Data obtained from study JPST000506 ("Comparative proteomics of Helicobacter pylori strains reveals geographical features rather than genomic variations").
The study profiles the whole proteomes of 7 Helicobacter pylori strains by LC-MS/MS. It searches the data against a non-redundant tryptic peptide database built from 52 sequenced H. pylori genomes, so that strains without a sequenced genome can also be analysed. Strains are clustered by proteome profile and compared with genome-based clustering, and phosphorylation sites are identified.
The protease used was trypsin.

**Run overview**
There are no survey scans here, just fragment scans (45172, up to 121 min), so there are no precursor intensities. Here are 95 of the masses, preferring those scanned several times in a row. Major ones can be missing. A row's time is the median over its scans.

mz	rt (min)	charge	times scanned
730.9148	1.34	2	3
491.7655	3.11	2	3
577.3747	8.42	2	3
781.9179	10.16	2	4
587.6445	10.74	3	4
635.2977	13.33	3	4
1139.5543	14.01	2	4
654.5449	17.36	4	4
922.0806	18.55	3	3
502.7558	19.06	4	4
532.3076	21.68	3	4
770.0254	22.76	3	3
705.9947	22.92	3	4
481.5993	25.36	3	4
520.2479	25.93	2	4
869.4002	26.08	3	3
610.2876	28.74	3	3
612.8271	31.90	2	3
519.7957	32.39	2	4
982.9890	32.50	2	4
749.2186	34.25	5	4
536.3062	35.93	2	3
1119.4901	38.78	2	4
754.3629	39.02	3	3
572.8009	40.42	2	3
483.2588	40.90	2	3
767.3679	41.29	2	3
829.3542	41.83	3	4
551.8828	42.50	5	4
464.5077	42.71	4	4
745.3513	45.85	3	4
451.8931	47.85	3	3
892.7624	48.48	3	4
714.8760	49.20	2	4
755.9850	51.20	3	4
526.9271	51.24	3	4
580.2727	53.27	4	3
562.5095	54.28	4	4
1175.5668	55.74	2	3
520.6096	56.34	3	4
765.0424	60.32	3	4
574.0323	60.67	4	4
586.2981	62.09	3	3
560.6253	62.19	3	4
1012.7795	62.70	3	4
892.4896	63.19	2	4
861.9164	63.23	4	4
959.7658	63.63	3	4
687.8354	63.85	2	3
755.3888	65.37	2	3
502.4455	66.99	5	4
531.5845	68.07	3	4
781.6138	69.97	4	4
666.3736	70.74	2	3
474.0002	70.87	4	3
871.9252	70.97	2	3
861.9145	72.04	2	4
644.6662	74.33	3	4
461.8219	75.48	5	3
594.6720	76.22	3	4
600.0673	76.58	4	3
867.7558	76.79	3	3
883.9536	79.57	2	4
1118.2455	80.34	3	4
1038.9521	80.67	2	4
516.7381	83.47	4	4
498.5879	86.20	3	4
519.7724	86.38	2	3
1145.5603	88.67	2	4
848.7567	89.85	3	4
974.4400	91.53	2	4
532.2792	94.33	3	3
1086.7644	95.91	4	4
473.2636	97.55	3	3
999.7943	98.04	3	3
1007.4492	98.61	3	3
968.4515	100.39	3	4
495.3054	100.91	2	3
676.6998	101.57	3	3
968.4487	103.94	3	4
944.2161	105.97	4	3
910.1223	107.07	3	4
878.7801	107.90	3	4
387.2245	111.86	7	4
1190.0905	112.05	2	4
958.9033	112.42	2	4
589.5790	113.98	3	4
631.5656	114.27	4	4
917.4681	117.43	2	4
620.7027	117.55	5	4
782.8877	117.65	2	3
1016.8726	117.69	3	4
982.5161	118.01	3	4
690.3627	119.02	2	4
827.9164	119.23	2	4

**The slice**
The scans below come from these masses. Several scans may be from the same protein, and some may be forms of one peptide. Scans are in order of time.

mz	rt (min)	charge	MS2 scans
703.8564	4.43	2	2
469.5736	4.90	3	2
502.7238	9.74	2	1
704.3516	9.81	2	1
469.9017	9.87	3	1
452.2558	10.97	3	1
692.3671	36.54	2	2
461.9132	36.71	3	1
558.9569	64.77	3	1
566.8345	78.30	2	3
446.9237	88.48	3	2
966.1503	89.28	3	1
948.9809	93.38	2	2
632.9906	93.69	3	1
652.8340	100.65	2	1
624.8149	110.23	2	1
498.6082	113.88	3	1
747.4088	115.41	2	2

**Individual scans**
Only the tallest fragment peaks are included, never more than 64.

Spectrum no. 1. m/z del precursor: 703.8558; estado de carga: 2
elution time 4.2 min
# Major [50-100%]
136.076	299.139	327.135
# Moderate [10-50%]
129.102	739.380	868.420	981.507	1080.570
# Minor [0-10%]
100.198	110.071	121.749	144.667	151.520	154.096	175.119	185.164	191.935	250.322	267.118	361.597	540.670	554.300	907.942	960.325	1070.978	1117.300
Match: YYVLEANHLER (prob. 99%)
Protein: Bifunctional DNA-directed RNA polymerase subunit beta-beta' (rpoBC, O25806)
Ion assignments: 136.076 imm Y; 299.139 a2; 327.135 b2; 981.507 y8; 868.420 y7; 739.380 b6; 1080.570 y9; 110.071 imm H; 175.119 y1; 554.300 y4

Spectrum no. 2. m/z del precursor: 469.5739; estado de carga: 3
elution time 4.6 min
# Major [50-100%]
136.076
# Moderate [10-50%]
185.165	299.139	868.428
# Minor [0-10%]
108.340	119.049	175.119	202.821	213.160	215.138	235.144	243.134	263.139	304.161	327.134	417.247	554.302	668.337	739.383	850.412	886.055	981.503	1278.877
Same neutral mass as scan 1, in a different charge state and at about the same time. The peaks in common include scan 1's b2, y1, y4, y7 and y8.
Match: YYVLEANHLER (prob. 99%)
Protein: Bifunctional DNA-directed RNA polymerase subunit beta-beta' (rpoBC, O25806)
Ion assignments: 136.076 imm Y; 299.139 a2; 868.428 y7; 185.165 internal-VL-CO; 739.383 y6; 235.144 internal-YV-CO; 981.503 y8; 327.134 b2; 243.134 internal-LE; 175.119 y1; 213.160 internal-VL; 215.138 internal-LE-CO; 554.302 y4; 263.139 internal-YV; 850.412 y7-H2O; 417.247 y3; 304.161 y2

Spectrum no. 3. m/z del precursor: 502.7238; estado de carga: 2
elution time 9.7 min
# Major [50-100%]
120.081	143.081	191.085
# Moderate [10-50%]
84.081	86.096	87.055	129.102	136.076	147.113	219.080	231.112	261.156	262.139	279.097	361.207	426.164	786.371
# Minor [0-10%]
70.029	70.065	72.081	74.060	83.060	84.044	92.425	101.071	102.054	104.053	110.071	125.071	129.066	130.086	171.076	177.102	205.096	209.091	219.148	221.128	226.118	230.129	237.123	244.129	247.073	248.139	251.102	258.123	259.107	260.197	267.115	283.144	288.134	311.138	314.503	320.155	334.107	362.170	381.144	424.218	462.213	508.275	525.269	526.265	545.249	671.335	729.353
Match: SMDYFVDK (prob. 99%)
Protein: Bifunctional DNA-directed RNA polymerase subunit beta-beta' (rpoBC, O25806)
Ion assignments: 120.081 imm F; 191.085 a2; 129.102 y1-H2O; 147.113 y1; 262.139 y2; 84.081 imm K-NH3; 786.371 y6; 426.164 internal-DYF; 136.076 imm Y; 361.207 y3; 219.080 b2; 130.086 y1-NH3; 671.335 y5; 104.053 imm M; 334.107 b3; 508.275 y4; 244.129 y2-H2O; 72.081 imm V; 362.170 internal-FVD

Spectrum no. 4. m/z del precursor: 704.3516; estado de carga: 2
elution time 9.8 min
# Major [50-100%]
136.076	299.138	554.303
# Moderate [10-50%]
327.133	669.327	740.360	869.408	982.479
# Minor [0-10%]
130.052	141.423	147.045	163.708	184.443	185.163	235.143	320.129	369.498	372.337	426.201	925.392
Compared with scan 2, the neutral mass is about 0.99 Da heavier. Shared peaks include scan 2's b2 and y4. Moved by the same mass: scan 2's y6 to 740.360, y7 to 869.408.
Match: YYVLEAN[Deamidated]HLER (prob. 99%)
Protein: Bifunctional DNA-directed RNA polymerase subunit beta-beta' (rpoBC, O25806)
Ion assignments: 136.076 imm Y; 299.138 a2; 554.303 y4; 327.133 b2; 869.408 y7; 669.327 y5; 740.360 y6; 426.201 b3

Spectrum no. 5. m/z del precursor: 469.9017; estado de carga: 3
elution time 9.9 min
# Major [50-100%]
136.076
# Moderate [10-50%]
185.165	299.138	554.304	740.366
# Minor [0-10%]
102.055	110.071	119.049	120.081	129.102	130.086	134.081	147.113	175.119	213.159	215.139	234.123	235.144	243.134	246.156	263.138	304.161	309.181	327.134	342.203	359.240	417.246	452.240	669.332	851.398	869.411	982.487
Same neutral mass as scan 4, at another charge and at about the same time. Shared peaks include that scan's b2, y4, y5, y6 and y7.
Match: YYVLEAN[Deamidated]HLER (prob. 99%)
Protein: Bifunctional DNA-directed RNA polymerase subunit beta-beta' (rpoBC, O25806)
Ion assignments: 136.076 imm Y; 299.138 a2; 554.304 y4; 185.165 internal-VL-CO; 740.366 y6; 869.411 y7; 235.144 internal-YV-CO; 175.119 y1; 327.134 b2; 215.139 internal-LE-CO; 213.159 internal-VL; 243.134 internal-LE; 669.332 y5; 110.071 imm H; 417.246 y3; 102.055 imm E; 982.487 y8; 263.138 internal-YV; 304.161 y2; 851.398 y7-H2O; 342.203 internal-VLE

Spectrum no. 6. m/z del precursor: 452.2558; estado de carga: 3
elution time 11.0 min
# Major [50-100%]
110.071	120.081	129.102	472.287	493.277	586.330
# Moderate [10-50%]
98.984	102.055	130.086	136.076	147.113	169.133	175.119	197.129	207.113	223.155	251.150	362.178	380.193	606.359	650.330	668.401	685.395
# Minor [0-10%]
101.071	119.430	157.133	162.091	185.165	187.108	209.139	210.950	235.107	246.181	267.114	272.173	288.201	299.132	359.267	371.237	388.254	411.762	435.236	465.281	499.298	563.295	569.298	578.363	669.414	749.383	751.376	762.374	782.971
Match: HIEIIVSQM[Oxidation]LR (prob. 99%)
Protein: Bifunctional DNA-directed RNA polymerase subunit beta-beta' (rpoBC, O25806)
Ion assignments: 110.071 imm H; 493.277 b4; 586.330 y5-CH4SO; 650.330 y5; 251.150 b2; 380.193 b3; 362.178 b3-H2O; 223.155 a2; 606.359 b5; 685.395 y6-CH4SO; 175.119 y1; 102.055 imm E; 465.281 a4; 101.071 imm Q; 563.295 y4; 288.201 y2; 578.363 a5; 435.236 y3; 499.298 y4-CH4SO; 371.237 y3-CH4SO; 749.383 y6

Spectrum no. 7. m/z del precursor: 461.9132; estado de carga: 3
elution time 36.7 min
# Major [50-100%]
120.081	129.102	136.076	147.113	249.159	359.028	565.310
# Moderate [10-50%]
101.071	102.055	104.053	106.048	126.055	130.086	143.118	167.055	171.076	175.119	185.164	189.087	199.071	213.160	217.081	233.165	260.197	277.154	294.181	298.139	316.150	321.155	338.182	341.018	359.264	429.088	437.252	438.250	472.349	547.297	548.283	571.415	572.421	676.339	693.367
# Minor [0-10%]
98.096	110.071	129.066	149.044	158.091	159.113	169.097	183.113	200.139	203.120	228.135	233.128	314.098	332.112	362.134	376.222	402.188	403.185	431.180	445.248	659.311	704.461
Match: YIVSEVQQVYR (prob. 99%)
Protein: Bifunctional DNA-directed RNA polymerase subunit beta-beta' (rpoBC, O25806)
Ion assignments: 136.076 imm Y; 249.159 a2; 565.310 y4; 101.071 imm Q; 277.154 b2; 338.182 y2; 102.055 imm E; 175.119 y1; 437.252 y3; 676.339 y5-NH3; 693.367 y5; 298.139 internal-VSE-H2O; 548.283 y4-NH3; 547.297 y4-H2O; 316.150 internal-VSE; 321.155 y2-NH3; 376.222 b3; 158.091 y1-NH3; 445.248 b4-H2O

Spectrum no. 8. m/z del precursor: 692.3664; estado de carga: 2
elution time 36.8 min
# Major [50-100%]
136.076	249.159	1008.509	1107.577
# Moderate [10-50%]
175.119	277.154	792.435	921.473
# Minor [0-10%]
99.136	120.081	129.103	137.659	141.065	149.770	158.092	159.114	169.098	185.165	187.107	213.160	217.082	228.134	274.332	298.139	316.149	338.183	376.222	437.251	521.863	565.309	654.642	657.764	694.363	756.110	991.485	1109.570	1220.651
The same neutral mass as scan 7, at another charge and at about the same time. Recurring here: scan 7's b2, b3, y1, y2, y3 and y4.
Match: YIVSEVQQVYR (prob. 99%)
Protein: Bifunctional DNA-directed RNA polymerase subunit beta-beta' (rpoBC, O25806)
Ion assignments: 249.159 a2; 136.076 imm Y; 1107.577 y9; 1008.509 y8; 277.154 b2; 792.435 y6; 921.473 y7; 175.119 y1; 338.183 y2; 316.149 internal-VSE; 158.092 y1-NH3; 565.309 y4; 298.139 internal-VSE-H2O; 437.251 y3; 217.082 internal-SE; 187.107 internal-VS; 185.165 internal-IV-CO; 376.222 b3; 991.485 y8-NH3; 169.098 internal-VS-H2O; 213.160 internal-IV; 1220.651 y10; 228.134 internal-VQ; 159.114 internal-VS-CO

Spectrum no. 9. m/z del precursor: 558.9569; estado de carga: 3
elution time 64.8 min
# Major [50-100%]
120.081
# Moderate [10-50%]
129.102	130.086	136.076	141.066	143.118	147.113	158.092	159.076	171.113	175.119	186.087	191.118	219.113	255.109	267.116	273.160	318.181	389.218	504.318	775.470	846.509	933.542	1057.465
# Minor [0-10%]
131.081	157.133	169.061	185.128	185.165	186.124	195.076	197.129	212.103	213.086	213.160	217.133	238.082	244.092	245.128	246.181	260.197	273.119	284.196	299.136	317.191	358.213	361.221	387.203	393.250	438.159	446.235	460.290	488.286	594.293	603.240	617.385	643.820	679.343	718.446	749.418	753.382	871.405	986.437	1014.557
Match: GLFAVIADDNGREAAR (prob. 99%)
Protein: Bifunctional DNA-directed RNA polymerase subunit beta-beta' (rpoBC, O25806)
Ion assignments: 120.081 imm F; 158.092 y1-NH3; 143.118 a2; 318.181 b3; 219.113 internal-FA; 171.113 b2; 175.119 y1; 389.218 b4; 191.118 internal-FA-CO; 1057.465 y10-NH3; 185.165 internal-VI-CO; 594.293 y11^2; 643.820 y12^2; 317.191 y3; 157.133 internal-IA-CO; 361.221 a4; 213.160 internal-VI; 871.405 y8-NH3; 679.343 y13^2; 460.290 a5; 446.235 y4; 488.286 b5; 185.128 internal-IA; 284.196 internal-AVI; 387.203 y7^2
Likely interfering peptide: NASAGTIPFLK [z=2] - 147.113 y1; 186.087 b2; 260.197 y2; 273.119 b3; 504.318 y4; 718.446 y6; 775.470 y7; 846.509 y8; 933.542 y9

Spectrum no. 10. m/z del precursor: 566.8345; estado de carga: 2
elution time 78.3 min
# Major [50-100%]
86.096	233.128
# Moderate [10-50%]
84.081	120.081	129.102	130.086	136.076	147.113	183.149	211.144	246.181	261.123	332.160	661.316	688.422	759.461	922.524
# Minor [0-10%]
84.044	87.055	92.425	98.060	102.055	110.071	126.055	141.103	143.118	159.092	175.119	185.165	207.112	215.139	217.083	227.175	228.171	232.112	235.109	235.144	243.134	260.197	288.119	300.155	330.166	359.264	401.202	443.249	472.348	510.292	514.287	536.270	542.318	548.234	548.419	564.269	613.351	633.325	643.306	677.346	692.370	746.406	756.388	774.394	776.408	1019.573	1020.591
Match: IPYASELLVK (prob. 99%)
Protein: Bifunctional DNA-directed RNA polymerase subunit beta-beta' (rpoBC, O25806)
Ion assignments: 86.096 imm L/I; 233.128 internal-PY-CO; 759.461 y7; 136.076 imm Y; 922.524 y8; 147.113 y1; 261.123 internal-PY; 84.081 imm K-NH3; 129.102 y1-H2O; 183.149 a2; 130.086 y1-NH3; 688.422 y6; 661.316 b6; 211.144 b2; 332.160 internal-PYA; 246.181 y2; 84.044 imm E-H2O; 1019.573 y9; 774.394 b7; 401.202 internal-ASEL; 359.264 y3; 510.292 y9^2; 207.112 internal-YA-CO; 472.348 y4; 330.166 internal-SEL; 443.249 internal-SELL; 102.055 imm E; 288.119 internal-ASE; 746.406 a7; 643.306 b6-H2O; 243.134 internal-EL; 548.234 internal-PYASE; 756.388 b7-H2O; 633.325 a6; 217.083 internal-SE; 228.171 y2-H2O; 227.175 internal-LL; 215.139 internal-EL-CO; 235.109 internal-YA

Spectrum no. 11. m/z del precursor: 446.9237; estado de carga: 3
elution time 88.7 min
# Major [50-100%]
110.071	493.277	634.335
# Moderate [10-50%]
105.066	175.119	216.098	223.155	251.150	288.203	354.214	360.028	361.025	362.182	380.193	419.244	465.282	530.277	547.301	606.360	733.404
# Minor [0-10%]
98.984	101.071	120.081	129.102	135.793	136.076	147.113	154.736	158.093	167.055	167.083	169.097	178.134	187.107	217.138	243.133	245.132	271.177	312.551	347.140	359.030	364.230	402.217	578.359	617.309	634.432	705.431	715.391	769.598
Relative to scan 6, this peptide measures about 16.00 Da lighter. Shared peaks include that scan's b2, b3, b4, b5, y1 and y2. Shifted by that mass: scan 6's y3 to 419.244, y4 to 547.301, y5 to 634.335.
Match: HIEIIVSQMLR (prob. 99%)
Protein: Bifunctional DNA-directed RNA polymerase subunit beta-beta' (rpoBC, O25806)
Ion assignments: 634.335 y5; 493.277 b4; 110.071 imm H; 362.182 b3-H2O; 380.193 b3; 606.360 b5; 251.150 b2; 733.404 y6; 175.119 y1; 419.244 y3; 223.155 a2; 547.301 y4; 216.098 internal-SQ; 465.282 a4; 288.203 y2; 530.277 y4-NH3; 101.071 imm Q; 158.093 y1-NH3; 347.140 internal-SQM; 617.309 y5-NH3; 271.177 y2-NH3; 402.217 y3-NH3; 243.133 internal-IE; 715.391 y6-H2O; 217.138 internal-ML-CO; 245.132 internal-ML; 169.097 internal-VS-H2O; 705.431 b6; 187.107 internal-VS

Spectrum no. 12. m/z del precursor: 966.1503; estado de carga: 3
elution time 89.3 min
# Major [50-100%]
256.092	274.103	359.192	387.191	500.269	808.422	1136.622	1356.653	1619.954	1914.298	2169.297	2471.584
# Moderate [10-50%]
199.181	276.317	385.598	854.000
Match: GSEILIDDNSEVSTNSVISKPTTNTFK (prob. 60%); or another sequence or form (prob. 40%)
Protein: Bifunctional DNA-directed RNA polymerase subunit beta-beta' (rpoBC, O25806), if the peptide is right
Ion assignments: 808.422 y7; 256.092 b3-H2O; 500.269 b5; 274.103 b3; 1136.622 y10; 387.191 b4; 359.192 a4

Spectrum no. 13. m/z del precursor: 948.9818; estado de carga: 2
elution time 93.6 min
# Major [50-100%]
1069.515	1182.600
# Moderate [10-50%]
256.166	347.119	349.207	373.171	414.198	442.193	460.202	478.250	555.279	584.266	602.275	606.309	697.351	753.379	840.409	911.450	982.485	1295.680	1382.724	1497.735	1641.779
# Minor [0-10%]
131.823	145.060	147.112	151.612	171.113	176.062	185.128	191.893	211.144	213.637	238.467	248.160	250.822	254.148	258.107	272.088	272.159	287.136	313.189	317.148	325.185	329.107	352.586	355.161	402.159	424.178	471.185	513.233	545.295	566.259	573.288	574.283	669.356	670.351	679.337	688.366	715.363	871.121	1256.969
Match: AAIGSDSIISAASFQETTK (prob. 99%)
Protein: Bifunctional DNA-directed RNA polymerase subunit beta-beta' (rpoBC, O25806)
Ion assignments: 1182.600 y11; 1069.515 y10; 911.450 y8; 982.485 y9; 840.409 y7; 584.266 b7-H2O; 602.275 b7; 349.207 y3; 1295.680 y12; 373.171 internal-IGSD; 606.309 y5; 697.351 b8-H2O; 478.250 y4; 753.379 y6; 256.166 b3; 1497.735 y14; 1382.724 y13; 460.202 internal-QETT; 1641.779 y16; 347.119 internal-GSDS; 147.112 y1; 715.363 b8; 248.160 y2; 254.148 internal-ISA-H2O; 313.189 b4; 258.107 internal-QE; 574.283 a7; 171.113 internal-IG; 185.128 internal-AI; 317.148 internal-SAAS; 272.159 internal-ISA; 145.060 internal-GS

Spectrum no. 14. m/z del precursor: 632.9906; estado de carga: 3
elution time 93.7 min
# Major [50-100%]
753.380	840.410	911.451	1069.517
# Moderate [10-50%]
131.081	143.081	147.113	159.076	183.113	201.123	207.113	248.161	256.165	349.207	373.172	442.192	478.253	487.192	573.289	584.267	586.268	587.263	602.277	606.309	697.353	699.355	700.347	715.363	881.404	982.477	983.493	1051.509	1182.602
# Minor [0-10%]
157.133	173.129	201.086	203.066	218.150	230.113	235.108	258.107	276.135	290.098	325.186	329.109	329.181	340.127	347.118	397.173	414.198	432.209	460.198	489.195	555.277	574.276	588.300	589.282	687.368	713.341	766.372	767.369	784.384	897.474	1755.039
Same neutral mass as scan 13, at another charge and at about the same time. The peaks in common include that scan's y4, y5, y6, y7, y8, y9, y10 and y11.
Match: AAIGSDSIISAASFQETTK (prob. 99%)
Protein: Bifunctional DNA-directed RNA polymerase subunit beta-beta' (rpoBC, O25806)
Ion assignments: 840.410 y7; 1069.517 y10; 911.451 y8; 753.380 y6; 606.309 y5; 143.081 b2; 478.253 y4; 602.277 b7; 982.477 y9; 159.076 internal-SA; 349.207 y3; 1182.602 y11; 697.353 b8-H2O; 131.081 internal-SA-CO; 183.113 internal-SI-H2O; 147.113 y1; 207.113 internal-SF-CO; 373.172 internal-IGSD; 1051.509 y10-H2O; 584.267 b7-H2O; 201.123 internal-SI; 248.161 y2; 715.363 b8; 256.165 b3; 589.282 y5-NH3; 230.113 internal-SAA; 347.118 internal-GSDS; 173.129 internal-SI-CO; 897.474 b10-H2O; 784.384 y15-NH3^2; 235.108 internal-SF; 687.368 a8; 258.107 internal-QE; 276.135 internal-FQ; 329.181 internal-AIGS; 290.098 internal-SDS; 588.300 y5-H2O
Likely interfering peptide: DSHFVILAEDGNTFEAK [z=3] - 203.066 b2; 218.150 y2; 340.127 b3; 487.192 b4; 766.372 y7; 881.404 y8

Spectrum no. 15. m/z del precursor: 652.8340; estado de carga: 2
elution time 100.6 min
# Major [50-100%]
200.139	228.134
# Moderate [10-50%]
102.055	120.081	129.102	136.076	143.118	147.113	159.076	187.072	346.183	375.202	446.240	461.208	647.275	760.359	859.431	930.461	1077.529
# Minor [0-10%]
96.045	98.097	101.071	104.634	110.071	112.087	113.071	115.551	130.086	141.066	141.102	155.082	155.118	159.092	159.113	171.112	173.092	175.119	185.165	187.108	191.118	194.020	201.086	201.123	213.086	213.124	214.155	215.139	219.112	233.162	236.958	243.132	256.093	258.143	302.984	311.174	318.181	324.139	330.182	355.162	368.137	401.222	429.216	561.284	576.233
Match: [Carbamidomethyl]-GLFAVIADDNGR (prob. 70%); or another sequence or form (prob. 30%)
Protein: Bifunctional DNA-directed RNA polymerase subunit beta-beta' (rpoBC, O25806), if the peptide is right
Ion assignments: 200.139 a2; 228.134 b2; 120.081 imm F; 760.359 y7; 375.202 b3; 1077.529 y10; 647.275 y6; 346.183 y3; 446.240 b4; 859.431 y8; 930.461 y9; 461.208 y4; 159.076 internal-AD-CO; 143.118 internal-AV-CO; 187.072 internal-AD; 219.112 internal-FA; 576.233 y5; 318.181 internal-FAV; 175.119 y1; 171.112 internal-AV; 191.118 internal-FA-CO; 324.139 y6^2; 112.087 imm R-NH3

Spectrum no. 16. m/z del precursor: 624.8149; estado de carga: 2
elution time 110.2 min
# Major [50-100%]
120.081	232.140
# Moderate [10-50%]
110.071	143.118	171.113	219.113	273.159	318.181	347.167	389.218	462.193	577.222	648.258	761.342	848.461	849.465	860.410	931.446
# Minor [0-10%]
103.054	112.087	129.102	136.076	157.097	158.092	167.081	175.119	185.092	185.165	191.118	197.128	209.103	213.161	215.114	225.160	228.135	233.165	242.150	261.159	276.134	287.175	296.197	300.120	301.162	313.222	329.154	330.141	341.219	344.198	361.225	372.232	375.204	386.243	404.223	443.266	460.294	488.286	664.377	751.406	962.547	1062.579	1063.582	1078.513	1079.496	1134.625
Relative to scan 9, the neutral mass is about 426.23 Da lighter. Shared peaks include that scan's b2, b3, b4, b5 and y1.
Match: GLFAVIADDN[Deamidated]GR (prob. 99%)
Protein: Bifunctional DNA-directed RNA polymerase subunit beta-beta' (rpoBC, O25806)
Ion assignments: 120.081 imm F; 232.140 y2; 761.342 y7; 318.181 b3; 648.258 y6; 347.167 y3; 389.218 b4; 860.410 y8; 143.118 a2; 219.113 internal-FA; 462.193 y4; 171.113 b2; 931.446 y9; 577.222 y5; 175.119 y1; 361.225 a4; 460.294 a5; 191.118 internal-FA-CO; 488.286 b5; 329.154 y3-H2O; 158.092 y1-NH3; 185.165 internal-VI-CO; 1078.513 y10; 330.141 y3-NH3; 215.114 y2-NH3; 213.161 internal-VI; 112.087 imm R-NH3; 233.165 internal-LF-CO; 261.159 internal-LF

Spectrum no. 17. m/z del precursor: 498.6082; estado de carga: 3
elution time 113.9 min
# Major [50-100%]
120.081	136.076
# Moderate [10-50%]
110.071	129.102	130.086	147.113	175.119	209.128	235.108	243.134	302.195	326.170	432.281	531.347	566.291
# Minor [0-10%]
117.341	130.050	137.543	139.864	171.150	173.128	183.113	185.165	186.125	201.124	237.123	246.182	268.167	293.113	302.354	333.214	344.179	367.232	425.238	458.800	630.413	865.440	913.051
Match: IETVYEEVVVSVK (prob. 99%)
Protein: Bifunctional DNA-directed RNA polymerase subunit beta-beta' (rpoBC, O25806)
Ion assignments: 136.076 imm Y; 129.102 y1-H2O; 147.113 y1; 130.086 y1-NH3; 432.281 y4; 326.170 b3-H2O; 531.347 y5; 243.134 b2; 344.179 b3; 333.214 y3; 630.413 y6; 183.113 internal-TV-H2O; 201.124 internal-TV; 173.128 internal-TV-CO; 293.113 internal-YE; 425.238 b4-H2O; 246.182 y2

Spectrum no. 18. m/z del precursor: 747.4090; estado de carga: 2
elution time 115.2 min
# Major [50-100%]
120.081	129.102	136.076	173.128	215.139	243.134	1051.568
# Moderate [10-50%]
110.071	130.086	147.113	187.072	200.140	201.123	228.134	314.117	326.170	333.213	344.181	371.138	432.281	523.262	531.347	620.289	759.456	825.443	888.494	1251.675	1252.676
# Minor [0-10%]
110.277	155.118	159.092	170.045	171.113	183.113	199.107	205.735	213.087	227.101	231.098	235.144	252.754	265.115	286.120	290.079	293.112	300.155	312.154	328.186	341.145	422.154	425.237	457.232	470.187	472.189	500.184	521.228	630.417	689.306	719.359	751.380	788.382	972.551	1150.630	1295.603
Same neutral mass as scan 17, in a different charge state. Recurring here: scan 17's b2, b3, y1, y3, y4, y5 and y6.
Match: IETVYEEVVVSVK (prob. 99%)
Protein: Bifunctional DNA-directed RNA polymerase subunit beta-beta' (rpoBC, O25806)
Ion assignments: 243.134 b2; 215.139 a2; 136.076 imm Y; 129.102 y1-H2O; 1051.568 y9; 173.128 internal-TV-CO; 326.170 b3-H2O; 344.181 b3; 147.113 y1; 888.494 y8; 333.213 y3; 130.086 y1-NH3; 432.281 y4; 1252.676 y11 iso1; 531.347 y5; 201.123 internal-TV; 759.456 y7; 1251.675 y11; 457.232 internal-EEVV; 630.417 y6; 1150.630 y10; 293.112 internal-YE; 231.098 internal-ET; 213.087 internal-ET-H2O; 422.154 internal-YEE; 328.186 internal-EVV; 265.115 internal-YE-CO; 425.237 b4-H2O; 183.113 internal-TV-H2O

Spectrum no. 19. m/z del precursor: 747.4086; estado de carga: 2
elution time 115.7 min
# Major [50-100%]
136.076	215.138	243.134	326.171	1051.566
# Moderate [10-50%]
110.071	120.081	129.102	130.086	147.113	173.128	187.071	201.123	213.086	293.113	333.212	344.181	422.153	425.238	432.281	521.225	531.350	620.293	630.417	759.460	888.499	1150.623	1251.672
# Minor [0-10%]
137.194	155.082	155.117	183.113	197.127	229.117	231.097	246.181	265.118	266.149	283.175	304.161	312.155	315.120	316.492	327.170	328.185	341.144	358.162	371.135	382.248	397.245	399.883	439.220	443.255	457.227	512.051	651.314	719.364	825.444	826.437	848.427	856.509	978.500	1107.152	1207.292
Same neutral mass as scan 17, in a different charge state, but 2 min later. Shared peaks include scan 17's b2, b3, y1, y2, y3, y4, y5 and y6.
Match: IETVYEEVVVSVK (prob. 99%)
Protein: Bifunctional DNA-directed RNA polymerase subunit beta-beta' (rpoBC, O25806)
Ion assignments: 243.134 b2; 215.138 a2; 1051.566 y9; 326.171 b3-H2O; 136.076 imm Y; 173.128 internal-TV-CO; 344.181 b3; 888.499 y8; 147.113 y1; 333.212 y3; 129.102 y1-H2O; 1251.672 y11; 759.460 y7; 130.086 y1-NH3; 432.281 y4; 521.225 internal-VYEE; 293.113 internal-YE; 201.123 internal-TV; 422.153 internal-YEE; 531.350 y5; 213.086 internal-ET-H2O; 425.238 b4-H2O; 630.417 y6; 246.181 y2; 231.097 internal-ET; 183.113 internal-TV-H2O; 328.185 internal-EVV; 265.118 internal-YE-CO; 358.162 internal-EEV; 457.227 internal-EEVV; 229.117 internal-EV

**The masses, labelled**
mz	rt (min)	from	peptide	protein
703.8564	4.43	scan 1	YYVLEANHLER	rpoBC
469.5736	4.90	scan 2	YYVLEANHLER	rpoBC
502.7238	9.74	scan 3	SMDYFVDK	rpoBC
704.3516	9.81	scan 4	YYVLEAN[Deamidated]HLER	rpoBC
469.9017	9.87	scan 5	YYVLEAN[Deamidated]HLER	rpoBC
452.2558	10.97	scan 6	HIEIIVSQM[Oxidation]LR	rpoBC
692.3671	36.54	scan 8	YIVSEVQQVYR	rpoBC
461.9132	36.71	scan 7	YIVSEVQQVYR	rpoBC
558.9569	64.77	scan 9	GLFAVIADDNGREAAR	rpoBC
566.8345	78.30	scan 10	IPYASELLVK	rpoBC
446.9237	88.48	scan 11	HIEIIVSQMLR	rpoBC
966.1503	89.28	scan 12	GSEILIDDNSEVSTNSVISKPTTNTFK (uncertain)	rpoBC, if the peptide is right
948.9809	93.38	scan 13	AAIGSDSIISAASFQETTK	rpoBC
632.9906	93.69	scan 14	AAIGSDSIISAASFQETTK	rpoBC
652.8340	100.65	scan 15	[Carbamidomethyl]-GLFAVIADDNGR (uncertain)	rpoBC, if the peptide is right
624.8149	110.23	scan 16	GLFAVIADDN[Deamidated]GR	rpoBC
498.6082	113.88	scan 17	IETVYEEVVVSVK	rpoBC
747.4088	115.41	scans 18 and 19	IETVYEEVVVSVK	rpoBC

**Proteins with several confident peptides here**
- Scans 1, 2, 3, 4, 5, 6, 7, 8, 9, 10, 11, 13, 14, 16, 17, 18 and 19: 9 peptides of Bifunctional DNA-directed RNA polymerase subunit beta-beta' (rpoBC, O25806). These scans cover residues 2365-2377, 2439-2448, 2467-2477, 2491-2506, 2695-2702, 2742-2752, 2762-2772 and 2822-2840 of its 2890 residues. Scans 12 and 15 may belong here too.